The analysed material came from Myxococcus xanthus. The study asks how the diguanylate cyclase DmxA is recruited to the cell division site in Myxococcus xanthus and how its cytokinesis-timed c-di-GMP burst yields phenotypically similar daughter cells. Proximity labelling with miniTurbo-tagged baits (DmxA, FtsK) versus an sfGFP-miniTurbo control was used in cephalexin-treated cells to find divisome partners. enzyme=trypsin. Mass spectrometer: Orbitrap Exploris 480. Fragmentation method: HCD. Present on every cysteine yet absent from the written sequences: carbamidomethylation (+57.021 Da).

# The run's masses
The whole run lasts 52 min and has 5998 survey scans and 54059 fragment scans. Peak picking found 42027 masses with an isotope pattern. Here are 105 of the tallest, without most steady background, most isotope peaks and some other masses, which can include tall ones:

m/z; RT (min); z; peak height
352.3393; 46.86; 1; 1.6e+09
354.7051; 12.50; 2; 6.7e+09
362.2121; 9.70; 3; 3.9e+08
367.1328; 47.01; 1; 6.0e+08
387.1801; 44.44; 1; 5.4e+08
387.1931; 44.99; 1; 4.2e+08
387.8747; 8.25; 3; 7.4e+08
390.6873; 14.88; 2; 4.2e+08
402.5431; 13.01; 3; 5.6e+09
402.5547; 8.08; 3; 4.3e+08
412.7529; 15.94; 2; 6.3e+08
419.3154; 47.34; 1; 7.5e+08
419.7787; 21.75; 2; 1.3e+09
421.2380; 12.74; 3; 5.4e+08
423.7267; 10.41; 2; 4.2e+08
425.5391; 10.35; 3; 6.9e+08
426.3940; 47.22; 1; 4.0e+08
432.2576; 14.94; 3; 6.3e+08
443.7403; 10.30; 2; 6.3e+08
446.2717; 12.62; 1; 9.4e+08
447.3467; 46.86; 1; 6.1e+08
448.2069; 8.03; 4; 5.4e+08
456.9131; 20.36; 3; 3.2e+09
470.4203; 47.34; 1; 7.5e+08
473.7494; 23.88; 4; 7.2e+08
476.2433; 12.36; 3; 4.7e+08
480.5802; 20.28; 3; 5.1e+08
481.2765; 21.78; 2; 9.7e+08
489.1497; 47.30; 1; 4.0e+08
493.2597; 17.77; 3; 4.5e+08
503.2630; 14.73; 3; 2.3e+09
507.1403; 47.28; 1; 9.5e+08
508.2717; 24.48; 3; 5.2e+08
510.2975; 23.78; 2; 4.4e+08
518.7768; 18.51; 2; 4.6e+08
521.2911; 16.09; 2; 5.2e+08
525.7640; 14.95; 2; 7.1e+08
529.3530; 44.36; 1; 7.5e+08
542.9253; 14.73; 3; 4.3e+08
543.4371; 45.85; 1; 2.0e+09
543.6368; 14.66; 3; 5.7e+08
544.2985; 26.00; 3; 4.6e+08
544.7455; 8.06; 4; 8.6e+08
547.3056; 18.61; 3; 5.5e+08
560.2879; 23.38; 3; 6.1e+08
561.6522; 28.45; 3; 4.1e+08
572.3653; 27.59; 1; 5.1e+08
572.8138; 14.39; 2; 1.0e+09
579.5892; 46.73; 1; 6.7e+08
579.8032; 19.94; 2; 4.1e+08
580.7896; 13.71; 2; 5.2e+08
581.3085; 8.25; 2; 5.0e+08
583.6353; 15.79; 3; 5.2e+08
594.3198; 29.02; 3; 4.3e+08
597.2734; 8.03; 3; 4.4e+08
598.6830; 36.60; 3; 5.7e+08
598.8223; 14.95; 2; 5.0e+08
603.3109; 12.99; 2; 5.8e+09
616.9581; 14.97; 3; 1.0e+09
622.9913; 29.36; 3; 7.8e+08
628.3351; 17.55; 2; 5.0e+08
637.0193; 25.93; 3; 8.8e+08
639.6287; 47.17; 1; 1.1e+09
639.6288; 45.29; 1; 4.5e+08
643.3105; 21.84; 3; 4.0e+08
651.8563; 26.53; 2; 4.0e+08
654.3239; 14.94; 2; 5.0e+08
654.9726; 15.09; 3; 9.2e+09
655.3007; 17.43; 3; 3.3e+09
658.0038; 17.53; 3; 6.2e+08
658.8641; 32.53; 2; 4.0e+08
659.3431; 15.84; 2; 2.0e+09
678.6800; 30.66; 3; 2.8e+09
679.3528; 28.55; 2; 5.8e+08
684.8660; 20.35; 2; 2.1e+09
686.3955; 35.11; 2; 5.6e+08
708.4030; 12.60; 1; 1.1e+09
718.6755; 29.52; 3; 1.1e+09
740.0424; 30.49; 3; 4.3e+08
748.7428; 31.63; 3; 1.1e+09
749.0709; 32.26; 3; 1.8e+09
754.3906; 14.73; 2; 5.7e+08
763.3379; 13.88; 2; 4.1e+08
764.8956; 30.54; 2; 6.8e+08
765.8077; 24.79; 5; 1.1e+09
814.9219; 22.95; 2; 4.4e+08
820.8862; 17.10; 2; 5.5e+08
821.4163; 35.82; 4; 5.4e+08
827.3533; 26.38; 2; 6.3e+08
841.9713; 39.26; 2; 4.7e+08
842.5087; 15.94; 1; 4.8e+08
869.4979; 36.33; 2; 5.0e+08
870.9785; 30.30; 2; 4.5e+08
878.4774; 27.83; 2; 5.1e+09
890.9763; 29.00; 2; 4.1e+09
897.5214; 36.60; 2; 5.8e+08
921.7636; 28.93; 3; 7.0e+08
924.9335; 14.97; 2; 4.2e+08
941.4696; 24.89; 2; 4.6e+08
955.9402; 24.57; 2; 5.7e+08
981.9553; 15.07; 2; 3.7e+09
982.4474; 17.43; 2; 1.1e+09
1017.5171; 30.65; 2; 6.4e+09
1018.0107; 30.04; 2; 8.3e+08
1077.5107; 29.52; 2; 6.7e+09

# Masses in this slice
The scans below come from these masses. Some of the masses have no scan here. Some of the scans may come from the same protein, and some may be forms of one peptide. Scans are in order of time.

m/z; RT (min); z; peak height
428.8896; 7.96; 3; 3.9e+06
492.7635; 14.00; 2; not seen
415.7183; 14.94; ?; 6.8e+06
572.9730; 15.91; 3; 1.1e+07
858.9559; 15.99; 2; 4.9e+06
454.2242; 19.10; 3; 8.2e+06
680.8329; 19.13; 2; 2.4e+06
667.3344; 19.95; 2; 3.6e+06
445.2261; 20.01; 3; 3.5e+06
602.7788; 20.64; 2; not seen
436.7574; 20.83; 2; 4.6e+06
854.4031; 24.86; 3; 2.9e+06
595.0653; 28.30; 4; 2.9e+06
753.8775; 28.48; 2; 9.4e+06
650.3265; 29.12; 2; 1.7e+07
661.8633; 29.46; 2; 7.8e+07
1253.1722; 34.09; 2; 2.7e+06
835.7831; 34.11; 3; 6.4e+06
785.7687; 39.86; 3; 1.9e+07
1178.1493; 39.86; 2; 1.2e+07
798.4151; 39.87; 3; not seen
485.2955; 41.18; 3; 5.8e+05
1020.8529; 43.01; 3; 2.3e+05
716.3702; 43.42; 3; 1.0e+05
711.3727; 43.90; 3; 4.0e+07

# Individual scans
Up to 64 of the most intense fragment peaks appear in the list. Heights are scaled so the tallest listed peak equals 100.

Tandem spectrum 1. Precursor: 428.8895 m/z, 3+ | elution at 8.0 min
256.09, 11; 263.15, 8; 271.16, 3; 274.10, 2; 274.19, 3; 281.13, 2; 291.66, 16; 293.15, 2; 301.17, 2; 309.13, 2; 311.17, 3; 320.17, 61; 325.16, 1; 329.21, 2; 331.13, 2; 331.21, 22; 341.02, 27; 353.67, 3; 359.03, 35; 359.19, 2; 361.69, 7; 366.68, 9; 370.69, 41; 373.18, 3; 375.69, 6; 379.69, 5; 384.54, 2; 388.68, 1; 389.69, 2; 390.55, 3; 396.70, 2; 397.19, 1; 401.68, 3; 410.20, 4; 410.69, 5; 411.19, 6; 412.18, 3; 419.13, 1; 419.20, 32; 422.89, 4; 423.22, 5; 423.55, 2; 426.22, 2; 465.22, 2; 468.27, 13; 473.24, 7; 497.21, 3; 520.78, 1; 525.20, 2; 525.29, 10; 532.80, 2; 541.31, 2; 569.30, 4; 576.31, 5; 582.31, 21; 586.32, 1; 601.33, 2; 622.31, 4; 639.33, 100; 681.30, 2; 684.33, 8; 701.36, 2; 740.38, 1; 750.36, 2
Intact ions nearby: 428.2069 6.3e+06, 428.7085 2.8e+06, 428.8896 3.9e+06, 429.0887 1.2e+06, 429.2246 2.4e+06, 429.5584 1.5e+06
Peptide call: SERPVDKGGPKD (90%)
From: DNA polymerase IV (dinB, A0AAE6KRW0)
Annotation: 301.17 [y6²⁺]; 359.19 [y3]; 373.18 [b3]; 422.89 [precursor-H2O³⁺]; 423.22 [precursor-NH3³⁺]; 426.22 [b8-H2O²⁺]; 473.24 [y5]; 541.31 [a5]; 569.30 [b5]; 576.31 [b11²⁺]; 601.33 [y6]; 684.33 [b6]

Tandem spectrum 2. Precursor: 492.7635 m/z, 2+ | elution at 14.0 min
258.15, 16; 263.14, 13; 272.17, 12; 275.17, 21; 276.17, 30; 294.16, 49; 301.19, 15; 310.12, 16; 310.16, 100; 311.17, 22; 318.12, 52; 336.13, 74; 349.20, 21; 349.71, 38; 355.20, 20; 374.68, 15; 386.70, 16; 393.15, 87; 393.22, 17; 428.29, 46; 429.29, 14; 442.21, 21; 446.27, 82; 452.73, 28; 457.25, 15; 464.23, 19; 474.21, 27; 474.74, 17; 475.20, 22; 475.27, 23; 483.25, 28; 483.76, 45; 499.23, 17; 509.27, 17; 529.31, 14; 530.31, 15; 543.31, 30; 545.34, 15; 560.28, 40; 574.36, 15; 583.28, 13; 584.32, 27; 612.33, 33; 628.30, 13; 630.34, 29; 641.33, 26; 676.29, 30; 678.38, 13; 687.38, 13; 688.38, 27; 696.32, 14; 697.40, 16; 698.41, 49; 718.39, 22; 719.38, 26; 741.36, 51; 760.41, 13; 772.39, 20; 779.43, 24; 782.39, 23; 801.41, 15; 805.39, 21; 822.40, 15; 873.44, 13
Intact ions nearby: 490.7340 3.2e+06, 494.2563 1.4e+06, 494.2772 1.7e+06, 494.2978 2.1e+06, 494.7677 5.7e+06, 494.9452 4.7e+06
Peptide call: K(+226.08)SGIEPK (40%)
From: 3-hydroxyisobutyrate dehydrogenase family protein (MXAN_4748, Q1D363), if the peptide is right
Annotation: 355.20 [y3-H2O]; 442.21 [b2]; 483.76 [precursor-H2O²⁺]; 499.23 [b3]; 543.31 [y5]; 612.33 [b4]; 630.34 [y6]; 741.36 [b5]

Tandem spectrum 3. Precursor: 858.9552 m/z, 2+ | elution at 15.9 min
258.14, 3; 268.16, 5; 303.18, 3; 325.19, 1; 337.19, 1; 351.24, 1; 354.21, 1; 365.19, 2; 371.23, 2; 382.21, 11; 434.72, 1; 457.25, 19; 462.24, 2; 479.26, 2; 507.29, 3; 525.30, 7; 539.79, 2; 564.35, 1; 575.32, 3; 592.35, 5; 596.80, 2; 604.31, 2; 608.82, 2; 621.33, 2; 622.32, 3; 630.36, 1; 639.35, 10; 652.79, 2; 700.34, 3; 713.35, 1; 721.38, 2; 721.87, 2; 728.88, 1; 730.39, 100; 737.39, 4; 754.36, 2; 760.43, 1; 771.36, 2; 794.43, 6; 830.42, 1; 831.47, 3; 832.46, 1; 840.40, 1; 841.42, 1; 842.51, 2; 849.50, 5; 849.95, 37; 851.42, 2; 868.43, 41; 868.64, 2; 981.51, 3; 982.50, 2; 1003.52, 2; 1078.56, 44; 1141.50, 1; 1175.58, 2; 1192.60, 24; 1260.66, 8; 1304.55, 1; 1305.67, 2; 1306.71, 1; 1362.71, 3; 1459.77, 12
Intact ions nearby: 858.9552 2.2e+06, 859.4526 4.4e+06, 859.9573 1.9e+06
Peptide call: EKPGINPLPAGADGRPAG (99%)
From: 2Fe-2S iron-sulfur cluster binding domain-containing protein (HNV28_23970, A0A7Y4ILJ2)
Annotation: 258.14 [b2]; 268.16 [int. PGI]; 325.19 [int. INP]; 337.19 [b3-H2O]; 382.21 [int. PGIN]; 434.72 [y10²⁺]; 457.25 [y5]; 479.26 [int. PGINP]; 507.29 [b5-H2O]; 525.30 [b5]; 539.79 [y12²⁺]; 592.35 [int. PGINPL]; 596.80 [y13²⁺]; 621.33 [b6-H2O]; 622.32 [b6-NH3]; 639.35 [b6]; 700.34 [y8]; 721.38 [y16-H2O²⁺]; 721.87 [y16-NH3²⁺]; 728.88 [b15-NH3²⁺]; 730.39 [y16²⁺]; 737.39 [b15²⁺]; 771.36 [y9]; 794.43 [y17²⁺]; 831.47 [b8-H2O]; 832.46 [b8-NH3]; 849.95 [precursor-H2O²⁺]; 868.43 [y10]; 981.51 [y11]; 1078.56 [y12]; 1175.58 [y13-NH3]; 1192.60 [y13]; 1260.66 [b13]; 1305.67 [y14]; 1362.71 [y15]; 1459.77 [y16]

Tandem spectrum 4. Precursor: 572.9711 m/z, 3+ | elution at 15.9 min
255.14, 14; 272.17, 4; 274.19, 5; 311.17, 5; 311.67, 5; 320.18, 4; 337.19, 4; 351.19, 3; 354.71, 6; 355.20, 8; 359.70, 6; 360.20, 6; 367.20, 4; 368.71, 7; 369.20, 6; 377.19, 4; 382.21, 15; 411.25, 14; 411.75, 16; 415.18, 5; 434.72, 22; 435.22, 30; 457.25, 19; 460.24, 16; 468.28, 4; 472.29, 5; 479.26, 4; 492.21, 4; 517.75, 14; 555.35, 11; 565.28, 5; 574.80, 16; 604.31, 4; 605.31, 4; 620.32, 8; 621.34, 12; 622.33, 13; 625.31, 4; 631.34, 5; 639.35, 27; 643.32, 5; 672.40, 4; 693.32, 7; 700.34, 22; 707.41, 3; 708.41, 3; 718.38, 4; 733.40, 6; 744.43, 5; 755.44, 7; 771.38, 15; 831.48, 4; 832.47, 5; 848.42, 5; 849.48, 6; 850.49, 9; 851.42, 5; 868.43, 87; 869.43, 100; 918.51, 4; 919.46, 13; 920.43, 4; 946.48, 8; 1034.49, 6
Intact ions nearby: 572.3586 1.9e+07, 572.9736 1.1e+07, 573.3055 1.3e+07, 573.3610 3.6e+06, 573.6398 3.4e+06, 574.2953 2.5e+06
Same neutral mass as scan 3, at another charge and at about the same time. Shared peaks include that scan's b6, y5, y8, y9, y10 and y10²⁺.
Peptide call: EKPGINPLPAGADGRPAG (90%)
From: 2Fe-2S iron-sulfur cluster binding domain-containing protein (HNV28_23970, A0A7Y4ILJ2)
Annotation: 311.17 [b6-H2O²⁺]; 320.18 [b6²⁺]; 337.19 [b3-H2O]; 355.20 [b3]; 359.70 [b7-H2O²⁺]; 368.71 [b7²⁺]; 382.21 [int. PGIN]; 434.72 [y10²⁺]; 457.25 [y5]; 621.34 [b6-H2O]; 625.31 [y7-H2O]; 639.35 [b6]; 643.32 [y7]; 700.34 [y8]; 718.38 [b7-H2O]; 771.38 [y9]; 831.48 [b8-H2O]; 849.48 [b8]; 868.43 [y10]

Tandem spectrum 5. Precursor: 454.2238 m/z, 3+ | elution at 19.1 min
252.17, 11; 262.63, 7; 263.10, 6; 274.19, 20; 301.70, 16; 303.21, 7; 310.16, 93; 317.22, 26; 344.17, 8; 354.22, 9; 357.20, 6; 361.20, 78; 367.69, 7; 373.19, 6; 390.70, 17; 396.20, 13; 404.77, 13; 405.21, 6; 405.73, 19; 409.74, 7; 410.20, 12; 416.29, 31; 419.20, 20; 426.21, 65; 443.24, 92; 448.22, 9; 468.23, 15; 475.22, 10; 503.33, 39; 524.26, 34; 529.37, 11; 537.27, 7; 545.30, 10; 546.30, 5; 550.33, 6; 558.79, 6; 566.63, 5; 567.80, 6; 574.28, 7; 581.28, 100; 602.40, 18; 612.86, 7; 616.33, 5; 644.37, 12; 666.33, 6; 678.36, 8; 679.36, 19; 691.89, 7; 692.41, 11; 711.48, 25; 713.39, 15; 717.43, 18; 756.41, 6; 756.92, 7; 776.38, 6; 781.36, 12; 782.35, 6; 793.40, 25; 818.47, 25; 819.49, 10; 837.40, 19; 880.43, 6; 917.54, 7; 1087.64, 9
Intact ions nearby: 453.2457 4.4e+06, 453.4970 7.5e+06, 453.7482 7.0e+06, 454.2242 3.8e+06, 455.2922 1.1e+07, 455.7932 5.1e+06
Peptide call: RGPDK(+226.08)GYWR (90%)
From: Uncharacterized protein (BHS09_29950, A0AAE6G802)
Annotation: 262.63 [y3²⁺]; 344.17 [y2-NH3]; 361.20 [y2]; 390.70 [b5²⁺]; 410.20 [b6-H2O²⁺]; 419.20 [b6²⁺]; 426.21 [b4]; 448.22 [precursor-H2O³⁺]; 468.23 [y5²⁺]; 524.26 [y3]; 574.28 [y7²⁺]; 581.28 [y4]; 837.40 [b6]

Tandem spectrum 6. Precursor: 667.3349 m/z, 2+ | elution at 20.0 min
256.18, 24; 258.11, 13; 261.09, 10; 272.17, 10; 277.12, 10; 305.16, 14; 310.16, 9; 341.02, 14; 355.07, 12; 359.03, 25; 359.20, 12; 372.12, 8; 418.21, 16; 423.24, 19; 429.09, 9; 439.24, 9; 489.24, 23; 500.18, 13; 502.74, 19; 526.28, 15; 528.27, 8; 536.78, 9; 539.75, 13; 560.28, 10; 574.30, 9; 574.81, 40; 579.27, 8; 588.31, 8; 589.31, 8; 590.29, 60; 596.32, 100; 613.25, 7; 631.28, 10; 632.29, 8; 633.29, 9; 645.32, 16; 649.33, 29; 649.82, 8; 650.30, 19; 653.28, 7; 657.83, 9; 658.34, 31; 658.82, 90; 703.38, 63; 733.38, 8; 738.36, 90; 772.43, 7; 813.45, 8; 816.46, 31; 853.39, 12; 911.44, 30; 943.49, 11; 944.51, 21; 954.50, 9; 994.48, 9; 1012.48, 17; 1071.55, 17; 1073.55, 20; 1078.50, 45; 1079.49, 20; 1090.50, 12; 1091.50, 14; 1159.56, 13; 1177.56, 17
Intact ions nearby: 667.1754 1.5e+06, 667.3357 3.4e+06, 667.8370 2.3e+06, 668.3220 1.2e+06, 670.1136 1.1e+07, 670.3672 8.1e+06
Peptide call: RVPQDWETFR (99%)
From: Uncharacterized protein (BHS09_29950, A0AAE6G802)
Annotation: 256.18 [b2]; 305.16 [y2-NH3]; 423.24 [y3]; 539.75 [y8²⁺]; 596.32 [b5]; 658.34 [precursor-H2O²⁺]; 658.82 [precursor-NH3²⁺]; 738.36 [y5]; 853.39 [y6]; 911.44 [b7]; 994.48 [b8-H2O]; 1012.48 [b8]; 1078.50 [y8]; 1159.56 [b9]; 1177.56 [y9]
Another precursor seems to contribute: EMEQLLTAGEGR, charge 2, m/z 667.32; its peaks: 261.09 [b2]; 418.21 [y4]; 590.29 [y6]; 631.28 [b5]; 703.38 [y7]; 816.46 [y8]; 1073.55 [y10]

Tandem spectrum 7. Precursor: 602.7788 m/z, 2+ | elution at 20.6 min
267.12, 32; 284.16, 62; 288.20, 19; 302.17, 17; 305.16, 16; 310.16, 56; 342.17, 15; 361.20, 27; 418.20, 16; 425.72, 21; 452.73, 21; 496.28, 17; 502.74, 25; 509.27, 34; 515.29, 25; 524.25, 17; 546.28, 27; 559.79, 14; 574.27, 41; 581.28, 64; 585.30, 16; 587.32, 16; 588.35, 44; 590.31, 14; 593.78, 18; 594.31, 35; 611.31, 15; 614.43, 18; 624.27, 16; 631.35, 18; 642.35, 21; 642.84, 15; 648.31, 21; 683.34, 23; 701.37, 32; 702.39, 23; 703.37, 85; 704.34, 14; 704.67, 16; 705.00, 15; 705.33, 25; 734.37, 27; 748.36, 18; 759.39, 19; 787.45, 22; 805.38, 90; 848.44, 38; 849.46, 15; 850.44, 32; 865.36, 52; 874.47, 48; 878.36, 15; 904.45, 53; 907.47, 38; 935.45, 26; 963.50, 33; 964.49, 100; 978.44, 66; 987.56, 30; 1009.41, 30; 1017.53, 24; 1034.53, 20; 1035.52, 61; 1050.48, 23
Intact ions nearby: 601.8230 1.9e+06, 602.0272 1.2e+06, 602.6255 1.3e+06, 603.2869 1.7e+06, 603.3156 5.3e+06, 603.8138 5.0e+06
Peptide call: GPDK(+226.08)GYWR (40%)
From: Uncharacterized protein (BHS09_29950, A0AAE6G802), if the peptide is right
Annotation: 361.20 [y2]; 524.25 [y3]; 574.27 [y7²⁺]; 581.28 [y4]; 593.78 [precursor-H2O²⁺]; 624.27 [b4]; 935.45 [y5]; 1050.48 [y6]

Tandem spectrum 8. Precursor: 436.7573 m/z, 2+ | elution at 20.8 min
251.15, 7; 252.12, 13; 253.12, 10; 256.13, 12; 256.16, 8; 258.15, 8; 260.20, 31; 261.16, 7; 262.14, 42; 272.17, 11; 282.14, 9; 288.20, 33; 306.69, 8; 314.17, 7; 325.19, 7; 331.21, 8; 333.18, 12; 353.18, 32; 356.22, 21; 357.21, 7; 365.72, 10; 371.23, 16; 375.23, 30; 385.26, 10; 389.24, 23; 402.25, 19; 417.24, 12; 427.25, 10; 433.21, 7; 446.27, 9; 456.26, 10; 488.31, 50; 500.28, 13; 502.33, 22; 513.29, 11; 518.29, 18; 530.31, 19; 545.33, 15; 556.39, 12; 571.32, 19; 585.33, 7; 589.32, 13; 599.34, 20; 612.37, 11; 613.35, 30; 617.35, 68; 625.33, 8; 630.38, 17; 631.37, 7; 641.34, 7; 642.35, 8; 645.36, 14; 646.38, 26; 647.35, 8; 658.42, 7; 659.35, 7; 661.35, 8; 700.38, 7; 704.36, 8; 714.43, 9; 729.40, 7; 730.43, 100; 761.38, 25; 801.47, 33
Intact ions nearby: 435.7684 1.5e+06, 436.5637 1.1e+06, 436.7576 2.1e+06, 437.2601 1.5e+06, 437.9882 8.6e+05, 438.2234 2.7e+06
Peptide call: AAIELLDK (45%); AALELLDK (45%)
Mass alone cannot separate the I and L versions.
From: DNA polymerase IV (dinB, A0AAE6KRW0)
Annotation (first sequence): 256.16 [b3]; 262.14 [y2]; 314.17 [int. AIE]; 356.22 [int. IEL]; 357.21 [y3-H2O]; 365.72 [y6²⁺]; 375.23 [y3]; 427.25 [int. AIEL]; 488.31 [y4]; 599.34 [y5-H2O]; 617.35 [y5]; 730.43 [y6]; 801.47 [y7]

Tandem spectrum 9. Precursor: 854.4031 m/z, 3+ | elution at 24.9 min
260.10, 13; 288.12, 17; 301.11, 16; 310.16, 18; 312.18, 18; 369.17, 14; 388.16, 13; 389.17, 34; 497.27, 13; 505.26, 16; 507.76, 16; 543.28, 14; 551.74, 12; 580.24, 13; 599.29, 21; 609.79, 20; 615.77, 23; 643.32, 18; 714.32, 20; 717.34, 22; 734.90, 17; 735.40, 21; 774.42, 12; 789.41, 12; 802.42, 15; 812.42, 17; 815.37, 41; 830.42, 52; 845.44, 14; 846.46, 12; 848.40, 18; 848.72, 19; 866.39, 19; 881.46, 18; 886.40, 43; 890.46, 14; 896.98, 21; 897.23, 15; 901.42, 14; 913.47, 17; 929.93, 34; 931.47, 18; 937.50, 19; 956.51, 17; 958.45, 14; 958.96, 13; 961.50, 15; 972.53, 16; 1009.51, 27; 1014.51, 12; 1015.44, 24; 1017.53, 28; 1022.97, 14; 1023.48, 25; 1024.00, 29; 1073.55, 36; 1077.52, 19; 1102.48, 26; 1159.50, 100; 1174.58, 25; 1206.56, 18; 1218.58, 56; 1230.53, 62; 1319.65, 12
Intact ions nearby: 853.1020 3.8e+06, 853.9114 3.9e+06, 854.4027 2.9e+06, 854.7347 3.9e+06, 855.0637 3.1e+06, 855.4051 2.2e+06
Peptide call: unknown

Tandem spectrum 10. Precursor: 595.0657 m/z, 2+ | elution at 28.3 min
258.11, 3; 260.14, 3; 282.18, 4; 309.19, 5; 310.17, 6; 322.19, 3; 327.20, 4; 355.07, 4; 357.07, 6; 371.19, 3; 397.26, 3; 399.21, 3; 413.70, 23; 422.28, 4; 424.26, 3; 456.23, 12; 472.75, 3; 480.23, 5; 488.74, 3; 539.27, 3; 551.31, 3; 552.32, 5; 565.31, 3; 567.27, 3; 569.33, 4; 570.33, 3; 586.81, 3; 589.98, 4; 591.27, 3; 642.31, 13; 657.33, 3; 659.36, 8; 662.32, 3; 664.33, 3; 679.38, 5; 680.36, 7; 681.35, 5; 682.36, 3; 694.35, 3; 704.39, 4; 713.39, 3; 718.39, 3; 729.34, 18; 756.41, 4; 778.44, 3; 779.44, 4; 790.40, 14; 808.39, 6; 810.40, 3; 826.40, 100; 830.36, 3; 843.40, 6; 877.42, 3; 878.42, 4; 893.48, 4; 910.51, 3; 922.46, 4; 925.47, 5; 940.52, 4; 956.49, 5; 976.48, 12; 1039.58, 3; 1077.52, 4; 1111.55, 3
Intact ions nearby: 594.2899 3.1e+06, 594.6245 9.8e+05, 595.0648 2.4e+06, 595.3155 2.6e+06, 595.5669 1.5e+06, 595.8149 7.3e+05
Peptide call: unknown
Part of the spectrum fits: QVVLEQVDKVQWVPSWGHSR, charge 4, m/z 595.06; its peaks: 327.20 [b3]; 456.23 [y4]; 569.33 [b5]; 642.31 [y5]; 729.34 [y6]; 826.40 [y7]; 925.47 [y8]; 1039.58 [b9]; 1111.55 [y9]

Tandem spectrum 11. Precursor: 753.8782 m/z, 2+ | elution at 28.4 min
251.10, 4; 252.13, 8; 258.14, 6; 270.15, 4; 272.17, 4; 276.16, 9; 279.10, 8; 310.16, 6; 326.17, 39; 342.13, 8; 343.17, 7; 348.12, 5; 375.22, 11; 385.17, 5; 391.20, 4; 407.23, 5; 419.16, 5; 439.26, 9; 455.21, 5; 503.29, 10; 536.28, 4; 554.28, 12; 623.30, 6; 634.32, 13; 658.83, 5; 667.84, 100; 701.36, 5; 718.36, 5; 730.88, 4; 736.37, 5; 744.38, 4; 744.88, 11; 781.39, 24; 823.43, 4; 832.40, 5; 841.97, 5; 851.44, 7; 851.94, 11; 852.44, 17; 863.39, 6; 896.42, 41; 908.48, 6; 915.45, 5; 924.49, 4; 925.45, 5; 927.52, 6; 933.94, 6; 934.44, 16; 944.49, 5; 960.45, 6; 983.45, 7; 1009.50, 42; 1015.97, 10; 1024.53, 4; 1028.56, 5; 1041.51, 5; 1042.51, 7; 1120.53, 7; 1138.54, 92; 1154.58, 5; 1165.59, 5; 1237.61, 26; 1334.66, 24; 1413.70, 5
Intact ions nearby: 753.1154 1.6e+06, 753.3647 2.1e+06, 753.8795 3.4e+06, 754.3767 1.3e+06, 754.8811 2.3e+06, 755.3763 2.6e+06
Peptide call: ATPVELDFMQVEK (99%)
From: Transcription termination/antitermination protein NusG (nusG, Q1D7U8)
Annotation: 252.13 [b3-H2O]; 258.14 [y2-H2O]; 270.15 [b3]; 276.16 [y2]; 326.17 [int. PVE]; 375.22 [y3]; 391.20 [y6²⁺]; 503.29 [y4]; 554.28 [int. PVELD]; 634.32 [y5]; 658.83 [y11-H2O²⁺]; 667.84 [y11²⁺]; 701.36 [int. PVELDF]; 718.36 [y12²⁺]; 744.88 [precursor-H2O²⁺]; 781.39 [y6]; 896.42 [y7]; 1009.50 [y8]; 1120.53 [y9-H2O]; 1138.54 [y9]; 1237.61 [y10]; 1334.66 [y11]

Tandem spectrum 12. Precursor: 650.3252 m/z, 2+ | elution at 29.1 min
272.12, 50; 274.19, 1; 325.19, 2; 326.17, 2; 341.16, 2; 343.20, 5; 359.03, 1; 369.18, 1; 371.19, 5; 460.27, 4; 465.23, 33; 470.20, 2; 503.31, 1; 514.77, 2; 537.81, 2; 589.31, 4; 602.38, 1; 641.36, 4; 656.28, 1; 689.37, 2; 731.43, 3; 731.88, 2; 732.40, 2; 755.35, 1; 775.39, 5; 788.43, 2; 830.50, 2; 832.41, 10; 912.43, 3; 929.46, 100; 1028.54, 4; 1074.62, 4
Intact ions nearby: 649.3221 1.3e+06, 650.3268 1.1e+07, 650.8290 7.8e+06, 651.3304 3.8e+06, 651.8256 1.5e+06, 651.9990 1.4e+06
Peptide call: GDVVPGWEWVR (99%)
From: 2Fe-2S iron-sulfur cluster binding domain-containing protein (HNV28_23970, A0A7Y4ILJ2)
Annotation: 272.12 [b3]; 274.19 [y2]; 341.16 [int. PGW]; 343.20 [a4]; 371.19 [b4]; 460.27 [y3]; 465.23 [y7²⁺]; 514.77 [y8²⁺]; 589.31 [y4]; 755.35 [int. PGWEWV]; 775.39 [y5]; 832.41 [y6]; 912.43 [y7-NH3]; 929.46 [y7]; 1028.54 [y8]

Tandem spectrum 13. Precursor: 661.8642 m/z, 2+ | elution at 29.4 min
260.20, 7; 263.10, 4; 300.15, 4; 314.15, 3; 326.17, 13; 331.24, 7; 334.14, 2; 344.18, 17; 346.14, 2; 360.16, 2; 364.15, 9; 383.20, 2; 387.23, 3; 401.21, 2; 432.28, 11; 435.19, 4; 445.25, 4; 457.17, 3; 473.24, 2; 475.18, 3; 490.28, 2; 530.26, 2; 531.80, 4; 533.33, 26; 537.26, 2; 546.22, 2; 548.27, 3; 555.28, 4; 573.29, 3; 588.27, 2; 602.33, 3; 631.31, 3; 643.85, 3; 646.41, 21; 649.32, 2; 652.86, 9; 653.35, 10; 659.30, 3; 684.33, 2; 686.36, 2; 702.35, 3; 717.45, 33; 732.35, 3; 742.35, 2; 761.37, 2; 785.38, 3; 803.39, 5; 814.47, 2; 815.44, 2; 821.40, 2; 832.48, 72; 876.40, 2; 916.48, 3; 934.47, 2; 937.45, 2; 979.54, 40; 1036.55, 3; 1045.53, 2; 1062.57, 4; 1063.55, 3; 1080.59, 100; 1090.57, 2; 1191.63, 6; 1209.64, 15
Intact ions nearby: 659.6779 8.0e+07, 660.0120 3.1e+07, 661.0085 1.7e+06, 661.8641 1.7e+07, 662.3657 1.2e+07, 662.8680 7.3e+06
Peptide call: LETFDALTTALK (99%)
From: 2Fe-2S iron-sulfur cluster binding domain-containing protein (HNV28_23970, A0A7Y4ILJ2)
Annotation: 260.20 [y2]; 263.10 [int. FD]; 300.15 [int. DAL]; 326.17 [b3-H2O]; 331.24 [y3]; 334.14 [int. FDA]; 344.18 [b3]; 346.14 [int. TFD-H2O]; 364.15 [int. TFD]; 387.23 [int. ALTT]; 432.28 [y4]; 435.19 [int. TFDA]; 473.24 [b4-H2O]; 490.28 [y9²⁺]; 531.80 [y10-H2O²⁺]; 533.33 [y5]; 588.27 [b5-H2O]; 646.41 [y6]; 652.86 [precursor-H2O²⁺]; 653.35 [precursor-NH3²⁺]; 659.30 [b6-H2O]; 717.45 [y7]; 814.47 [y8-H2O]; 832.48 [y8]; 979.54 [y9]; 1045.53 [b10-H2O]; 1080.59 [y10]; 1191.63 [y11-H2O]; 1209.64 [y11]

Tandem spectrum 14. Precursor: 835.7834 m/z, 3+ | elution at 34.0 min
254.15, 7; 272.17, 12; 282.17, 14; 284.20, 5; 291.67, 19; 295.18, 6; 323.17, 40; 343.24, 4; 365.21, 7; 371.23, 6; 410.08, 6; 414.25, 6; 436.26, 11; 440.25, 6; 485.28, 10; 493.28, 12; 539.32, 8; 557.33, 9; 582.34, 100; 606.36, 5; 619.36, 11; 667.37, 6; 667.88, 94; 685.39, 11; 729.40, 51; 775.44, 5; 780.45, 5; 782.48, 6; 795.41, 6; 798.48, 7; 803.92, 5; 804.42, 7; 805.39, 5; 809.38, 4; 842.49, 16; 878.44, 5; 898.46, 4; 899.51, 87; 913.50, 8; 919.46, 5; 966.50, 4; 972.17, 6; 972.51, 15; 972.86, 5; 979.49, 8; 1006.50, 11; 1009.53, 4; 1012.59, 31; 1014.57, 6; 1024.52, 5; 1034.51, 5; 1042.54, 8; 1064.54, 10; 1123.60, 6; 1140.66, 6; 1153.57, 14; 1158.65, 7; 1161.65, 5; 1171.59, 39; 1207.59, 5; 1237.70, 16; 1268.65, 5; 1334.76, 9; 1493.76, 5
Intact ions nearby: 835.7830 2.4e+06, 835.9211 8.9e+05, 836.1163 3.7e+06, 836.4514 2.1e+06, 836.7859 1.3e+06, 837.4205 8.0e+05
Peptide call: LTGVSVQLDEEPPQLGLFPAAAPR (99%)
From: DNA polymerase IV (dinB, A0AAE6KRW0)
Annotation: 254.15 [b3-H2O]; 272.17 [y2]; 284.20 [int. LGL]; 291.67 [y6²⁺]; 323.17 [int. PPQ]; 365.21 [y7²⁺]; 371.23 [b4]; 414.25 [y4]; 436.26 [int. PPQL]; 440.25 [b5-H2O]; 485.28 [y5]; 493.28 [int. PPQLG]; 539.32 [b6-H2O]; 557.33 [b6]; 582.34 [y6]; 606.36 [int. PPQLGL]; 619.36 [y12²⁺]; 667.37 [b7-H2O]; 667.88 [y13²⁺]; 685.39 [b7]; 729.40 [y7]; 780.45 [b8-H2O]; 798.48 [b8]; 842.49 [y8]; 899.51 [y9]; 913.50 [b9]; 966.50 [y18-NH3²⁺]; 1012.59 [y10]; 1024.52 [b10-H2O]; 1042.54 [b10]; 1140.66 [y11]; 1153.57 [b11-H2O]; 1171.59 [b11]; 1237.70 [y12]; 1268.65 [b12]; 1334.76 [y13]; 1493.76 [b14]

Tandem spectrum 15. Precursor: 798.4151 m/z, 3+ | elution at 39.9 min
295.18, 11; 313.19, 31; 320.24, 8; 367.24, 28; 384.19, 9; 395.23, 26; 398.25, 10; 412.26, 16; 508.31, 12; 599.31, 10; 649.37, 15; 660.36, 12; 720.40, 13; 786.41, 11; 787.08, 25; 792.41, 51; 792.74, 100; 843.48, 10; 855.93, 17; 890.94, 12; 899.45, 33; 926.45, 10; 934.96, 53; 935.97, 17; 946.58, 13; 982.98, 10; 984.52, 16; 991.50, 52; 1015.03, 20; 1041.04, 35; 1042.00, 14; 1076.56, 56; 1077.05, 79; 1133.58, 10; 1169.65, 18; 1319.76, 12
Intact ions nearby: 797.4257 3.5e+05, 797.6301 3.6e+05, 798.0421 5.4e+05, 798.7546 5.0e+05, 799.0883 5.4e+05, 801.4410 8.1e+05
Peptide call: QLAVLASPLASNEDLLAGLNFAK and a calcium ion in place of two protons (+37.947 Da), position not fixed by the fragments (40%)
From: 2Fe-2S iron-sulfur cluster binding domain-containing protein (HNV28_23970, A0A7Y4ILJ2), if the peptide is right
Annotation: 295.18 [b3-H2O]; 313.19 [b3]; 395.23 [b4-NH3]; 412.26 [b4]; 508.31 [b5-NH3]; 649.37 [y6]; 720.40 [y7]; 792.41 [precursor-H2O³⁺]; 792.74 [precursor-NH3³⁺]; 855.93 [y16²⁺]; 890.94 [y17-NH3²⁺]; 899.45 [y17²⁺]; 926.45 [y18-NH3²⁺]; 934.96 [y18²⁺]; 946.58 [y9]; 982.98 [y19-NH3²⁺]; 991.50 [y19²⁺]; 1041.04 [y20²⁺]; 1076.56 [y21²⁺]

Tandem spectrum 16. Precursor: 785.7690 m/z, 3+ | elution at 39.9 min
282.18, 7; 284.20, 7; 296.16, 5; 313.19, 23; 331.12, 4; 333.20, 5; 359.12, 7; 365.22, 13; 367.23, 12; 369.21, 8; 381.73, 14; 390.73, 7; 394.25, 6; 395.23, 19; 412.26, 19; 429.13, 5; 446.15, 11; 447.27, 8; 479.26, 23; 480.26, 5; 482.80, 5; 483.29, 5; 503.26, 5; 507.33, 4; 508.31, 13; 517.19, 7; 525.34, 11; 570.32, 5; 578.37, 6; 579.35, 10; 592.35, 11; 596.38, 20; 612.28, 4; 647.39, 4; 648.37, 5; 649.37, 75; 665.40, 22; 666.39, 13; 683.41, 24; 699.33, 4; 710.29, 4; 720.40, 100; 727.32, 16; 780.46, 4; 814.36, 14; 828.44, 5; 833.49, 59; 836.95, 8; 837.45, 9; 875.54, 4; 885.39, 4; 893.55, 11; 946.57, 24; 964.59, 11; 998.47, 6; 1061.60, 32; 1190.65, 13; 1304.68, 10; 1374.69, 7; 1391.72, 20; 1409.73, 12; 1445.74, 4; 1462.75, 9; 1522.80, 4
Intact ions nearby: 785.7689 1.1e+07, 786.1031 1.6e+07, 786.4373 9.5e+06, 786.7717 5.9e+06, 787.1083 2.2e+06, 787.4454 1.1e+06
Peptide call: QLAVLASPLASNEDLLAGLNFAK (99%)
From: 2Fe-2S iron-sulfur cluster binding domain-containing protein (HNV28_23970, A0A7Y4ILJ2)
Annotation: 282.18 [int. PLA]; 284.20 [int. LAV]; 296.16 [b3-NH3]; 313.19 [b3]; 331.12 [int. SNE]; 359.12 [int. NED]; 365.22 [y3]; 369.21 [int. LASP]; 394.25 [b4-H2O]; 395.23 [b4-NH3]; 412.26 [b4]; 446.15 [int. SNED]; 479.26 [y4]; 507.33 [b5-H2O]; 508.31 [b5-NH3]; 525.34 [b5]; 578.37 [b6-H2O]; 579.35 [b6-NH3]; 592.35 [y5]; 596.38 [b6]; 649.37 [y6]; 665.40 [b7-H2O]; 683.41 [b7]; 720.40 [y7]; 780.46 [b8]; 828.44 [y16-NH3²⁺]; 833.49 [y8]; 836.95 [y16²⁺]; 837.45 [y16²⁺ M+1]; 875.54 [b9-H2O]; 893.55 [b9]; 946.57 [y9]; 964.59 [b10]; 1061.60 [y10]; 1190.65 [y11]; 1304.68 [y12]; 1374.69 [y13-NH3]; 1391.72 [y13]; 1409.73 [b14]; 1462.75 [y14]

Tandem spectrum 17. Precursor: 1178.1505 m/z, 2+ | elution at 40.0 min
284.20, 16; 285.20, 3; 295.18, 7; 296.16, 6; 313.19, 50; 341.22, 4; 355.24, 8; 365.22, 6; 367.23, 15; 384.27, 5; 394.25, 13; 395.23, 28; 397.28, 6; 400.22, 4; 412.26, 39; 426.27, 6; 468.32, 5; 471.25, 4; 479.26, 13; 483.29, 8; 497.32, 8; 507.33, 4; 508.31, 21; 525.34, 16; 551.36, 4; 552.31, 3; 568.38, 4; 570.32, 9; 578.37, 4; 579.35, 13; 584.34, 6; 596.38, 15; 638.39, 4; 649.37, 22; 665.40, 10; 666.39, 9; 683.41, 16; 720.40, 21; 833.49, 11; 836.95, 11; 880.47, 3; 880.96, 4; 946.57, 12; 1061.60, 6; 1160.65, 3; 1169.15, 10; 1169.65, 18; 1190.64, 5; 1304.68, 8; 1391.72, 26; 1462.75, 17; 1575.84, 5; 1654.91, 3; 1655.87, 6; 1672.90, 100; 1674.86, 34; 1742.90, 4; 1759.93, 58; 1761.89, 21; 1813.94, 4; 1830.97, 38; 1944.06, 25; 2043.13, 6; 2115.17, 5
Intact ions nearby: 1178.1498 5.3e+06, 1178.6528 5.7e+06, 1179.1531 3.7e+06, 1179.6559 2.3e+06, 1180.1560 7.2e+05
The same neutral mass as scan 16, in a different charge state and at about the same time. Recurring here: that scan's y8, y9, y10, y11, y12, y13, y14 and y16²⁺.
Peptide call: QLAVLASPLASNEDLLAGLNFAK (99%)
From: 2Fe-2S iron-sulfur cluster binding domain-containing protein (HNV28_23970, A0A7Y4ILJ2)
Annotation: 284.20 [int. LAV]; 295.18 [b3-H2O]; 296.16 [b3-NH3]; 313.19 [b3]; 355.24 [int. AVLA]; 365.22 [y3]; 394.25 [b4-H2O]; 395.23 [b4-NH3]; 397.28 [int. LAVL]; 412.26 [b4]; 479.26 [y4]; 507.33 [b5-H2O]; 508.31 [b5-NH3]; 525.34 [b5]; 568.38 [a6]; 578.37 [b6-H2O]; 579.35 [b6-NH3]; 596.38 [b6]; 649.37 [y6]; 665.40 [b7-H2O]; 683.41 [b7]; 720.40 [y7]; 833.49 [y8]; 836.95 [y16²⁺]; 880.47 [y17²⁺]; 946.57 [y9]; 1061.60 [y10]; 1169.15 [precursor-H2O²⁺]; 1169.65 [precursor-H2O²⁺ M+1]; 1190.64 [y11]; 1304.68 [y12]; 1391.72 [y13]; 1462.75 [y14]; 1575.84 [y15]; 1655.87 [y16-NH3]; 1672.90 [y16]; 1742.90 [y17-NH3]; 1759.93 [y17]; 1813.94 [y18-NH3]; 1830.97 [y18]; 1944.06 [y19]; 2043.13 [y20]

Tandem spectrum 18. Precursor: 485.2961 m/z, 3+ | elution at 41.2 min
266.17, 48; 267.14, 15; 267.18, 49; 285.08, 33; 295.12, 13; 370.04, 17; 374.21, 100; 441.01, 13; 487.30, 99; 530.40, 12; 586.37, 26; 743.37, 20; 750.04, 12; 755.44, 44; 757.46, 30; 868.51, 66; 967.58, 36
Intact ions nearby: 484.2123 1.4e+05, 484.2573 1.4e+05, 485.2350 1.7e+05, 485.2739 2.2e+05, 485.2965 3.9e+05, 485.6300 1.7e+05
Peptide call: LGLKDVELVLGAAR (90%)
From: 3-hydroxyisobutyrate dehydrogenase family protein (MXAN_4748, Q1D363)
Annotation: 374.21 [y4]; 487.30 [y5]; 586.37 [y6]; 755.44 [b7]; 868.51 [b8]; 967.58 [b9]

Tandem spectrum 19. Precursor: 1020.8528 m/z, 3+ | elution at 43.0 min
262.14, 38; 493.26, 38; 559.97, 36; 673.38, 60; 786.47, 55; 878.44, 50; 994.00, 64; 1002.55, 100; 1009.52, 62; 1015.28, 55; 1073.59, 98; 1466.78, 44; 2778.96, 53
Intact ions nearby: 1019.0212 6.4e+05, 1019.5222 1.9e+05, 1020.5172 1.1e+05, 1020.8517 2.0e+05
Peptide call: ANTENLERLPPEDLYMVASELGAAIVDK selected as M+2 (90%)
From: Uncharacterized protein (BHS09_29950, A0AAE6G802)
Annotation: 262.14 [y2]; 493.26 [y10-NH3²⁺]; 673.38 [y7]; 786.47 [y8]; 878.44 [b15²⁺]; 1002.55 [y10]; 1009.52 [y19²⁺]; 1073.59 [y11]; 1466.78 [y14]

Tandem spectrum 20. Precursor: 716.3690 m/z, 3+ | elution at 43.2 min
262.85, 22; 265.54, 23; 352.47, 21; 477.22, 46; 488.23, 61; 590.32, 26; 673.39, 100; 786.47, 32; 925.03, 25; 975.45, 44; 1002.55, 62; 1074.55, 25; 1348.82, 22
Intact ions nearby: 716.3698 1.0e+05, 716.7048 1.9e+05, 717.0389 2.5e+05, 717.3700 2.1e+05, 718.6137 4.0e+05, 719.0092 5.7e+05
Peptide call: LPPEDLYM(+15.99)VASELGAAIVDK (60%)
From: Uncharacterized protein (BHS09_29950, A0AAE6G802), if the peptide is right
Annotation: 673.39 [y7]; 786.47 [y8]; 975.45 [b8]; 1002.55 [y10]

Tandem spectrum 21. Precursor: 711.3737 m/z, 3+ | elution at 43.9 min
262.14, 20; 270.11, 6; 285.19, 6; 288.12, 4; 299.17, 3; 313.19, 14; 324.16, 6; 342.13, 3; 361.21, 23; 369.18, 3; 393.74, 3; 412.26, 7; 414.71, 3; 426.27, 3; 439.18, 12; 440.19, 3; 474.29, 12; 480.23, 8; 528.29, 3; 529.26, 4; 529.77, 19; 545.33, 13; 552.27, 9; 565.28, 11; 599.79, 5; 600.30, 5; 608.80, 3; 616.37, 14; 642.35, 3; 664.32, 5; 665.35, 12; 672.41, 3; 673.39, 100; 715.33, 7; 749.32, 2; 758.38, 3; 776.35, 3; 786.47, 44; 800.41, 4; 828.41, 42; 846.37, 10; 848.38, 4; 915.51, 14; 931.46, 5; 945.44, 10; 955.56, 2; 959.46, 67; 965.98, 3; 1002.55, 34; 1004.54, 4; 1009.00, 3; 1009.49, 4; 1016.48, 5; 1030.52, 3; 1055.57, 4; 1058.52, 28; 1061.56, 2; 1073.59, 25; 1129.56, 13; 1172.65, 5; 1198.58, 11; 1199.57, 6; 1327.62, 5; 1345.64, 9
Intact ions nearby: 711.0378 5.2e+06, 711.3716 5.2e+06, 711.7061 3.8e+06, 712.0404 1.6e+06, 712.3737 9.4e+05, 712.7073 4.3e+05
Peptide call: LPPEDLYMVASELGAAIVDK selected as M+1 (98%)
From: Uncharacterized protein (BHS09_29950, A0AAE6G802)
Annotation: 262.14 [y2]; 270.11 [int. ASE-H2O]; 288.12 [int. ASE]; 313.19 [int. LGAA]; 324.16 [int. PPE]; 342.13 [int. PED]; 361.21 [y3]; 393.74 [y8²⁺]; 439.18 [int. PPED]; 474.29 [y4]; 528.29 [y11-H2O²⁺]; 545.33 [y5]; 552.27 [b5]; 616.37 [y6]; 665.35 [b6]; 673.39 [y7]; 715.33 [int. PPEDLY]; 749.32 [int. PEDLYM]; 786.47 [y8]; 828.41 [b7]; 915.51 [y9]; 931.46 [a8]; 959.46 [b8]; 1002.55 [y10]; 1030.52 [a9]; 1055.57 [y11-H2O]; 1058.52 [b9]; 1073.59 [y11]; 1129.56 [b10]; 1172.65 [y12]; 1198.58 [b11-H2O]; 1327.62 [b12-H2O]; 1345.64 [b12]

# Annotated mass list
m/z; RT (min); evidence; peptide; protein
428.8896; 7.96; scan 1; SERPVDKGGPKD; dinB
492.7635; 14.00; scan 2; K(+226.08)SGIEPK (only a guess); 3-hydroxyisobutyrate dehydrogenase family protein (Q1D363), if the peptide is right
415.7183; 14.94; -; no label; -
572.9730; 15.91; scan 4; EKPGINPLPAGADGRPAG; 2Fe-2S iron-sulfur cluster binding domain-containing protein (A0A7Y4ILJ2)
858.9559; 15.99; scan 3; EKPGINPLPAGADGRPAG; 2Fe-2S iron-sulfur cluster binding domain-containing protein (A0A7Y4ILJ2)
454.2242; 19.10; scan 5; RGPDK(+226.08)GYWR; Uncharacterized protein (A0AAE6G802)
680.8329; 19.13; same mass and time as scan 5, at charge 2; RGPDK(+226.08)GYWR; Uncharacterized protein (A0AAE6G802)
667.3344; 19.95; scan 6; RVPQDWETFR; Uncharacterized protein (A0AAE6G802)
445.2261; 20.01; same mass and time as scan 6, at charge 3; RVPQDWETFR; Uncharacterized protein (A0AAE6G802)
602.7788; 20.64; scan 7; GPDK(+226.08)GYWR (only a guess); Uncharacterized protein (A0AAE6G802), if the peptide is right
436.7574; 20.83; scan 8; AAIELLDK (I or L uncertain); dinB
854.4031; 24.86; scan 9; no label; -
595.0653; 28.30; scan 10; no label; -
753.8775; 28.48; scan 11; ATPVELDFMQVEK; nusG
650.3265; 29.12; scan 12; GDVVPGWEWVR; 2Fe-2S iron-sulfur cluster binding domain-containing protein (A0A7Y4ILJ2)
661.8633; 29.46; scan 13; LETFDALTTALK; 2Fe-2S iron-sulfur cluster binding domain-containing protein (A0A7Y4ILJ2)
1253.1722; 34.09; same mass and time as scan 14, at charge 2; LTGVSVQLDEEPPQLGLFPAAAPR; dinB
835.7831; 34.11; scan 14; LTGVSVQLDEEPPQLGLFPAAAPR; dinB
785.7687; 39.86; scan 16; QLAVLASPLASNEDLLAGLNFAK; 2Fe-2S iron-sulfur cluster binding domain-containing protein (A0A7Y4ILJ2)
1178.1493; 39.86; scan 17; QLAVLASPLASNEDLLAGLNFAK; 2Fe-2S iron-sulfur cluster binding domain-containing protein (A0A7Y4ILJ2)
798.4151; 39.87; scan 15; QLAVLASPLASNEDLLAGLNFAK with a calcium ion in place of two protons (+37.947 Da); the site is not settled (only a guess); 2Fe-2S iron-sulfur cluster binding domain-containing protein (A0A7Y4ILJ2), if the peptide is right
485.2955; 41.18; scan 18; LGLKDVELVLGAAR; 3-hydroxyisobutyrate dehydrogenase family protein (Q1D363)
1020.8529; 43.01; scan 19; ANTENLERLPPEDLYMVASELGAAIVDK selected as M+2; Uncharacterized protein (A0AAE6G802)
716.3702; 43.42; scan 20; LPPEDLYM(+15.99)VASELGAAIVDK (uncertain); Uncharacterized protein (A0AAE6G802), if the peptide is right
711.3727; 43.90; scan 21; LPPEDLYMVASELGAAIVDK selected as M+1; Uncharacterized protein (A0AAE6G802)

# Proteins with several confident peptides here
- Scans 1, 8 and 14: 3 peptides of DNA polymerase IV (dinB, A0AAE6KRW0). These scans cover residues 314-321, 330-353 and 391-402 of its 402 residues.
- Scans 3, 4, 12, 13, 16 and 17: 4 peptides of 2Fe-2S iron-sulfur cluster binding domain-containing protein (HNV28_23970, A0A7Y4ILJ2). These scans cover residues 387-409, 454-465, 544-554 and 597-614 of its 626 residues. Scan 15 may belong here too.
- Scans 5, 6, 19 and 21: 4 peptides of Uncharacterized protein (BHS09_29950, A0AAE6G802). These scans cover residues 56-93 and 96-104 of its 204 residues. Scans 7 and 20 may belong here too.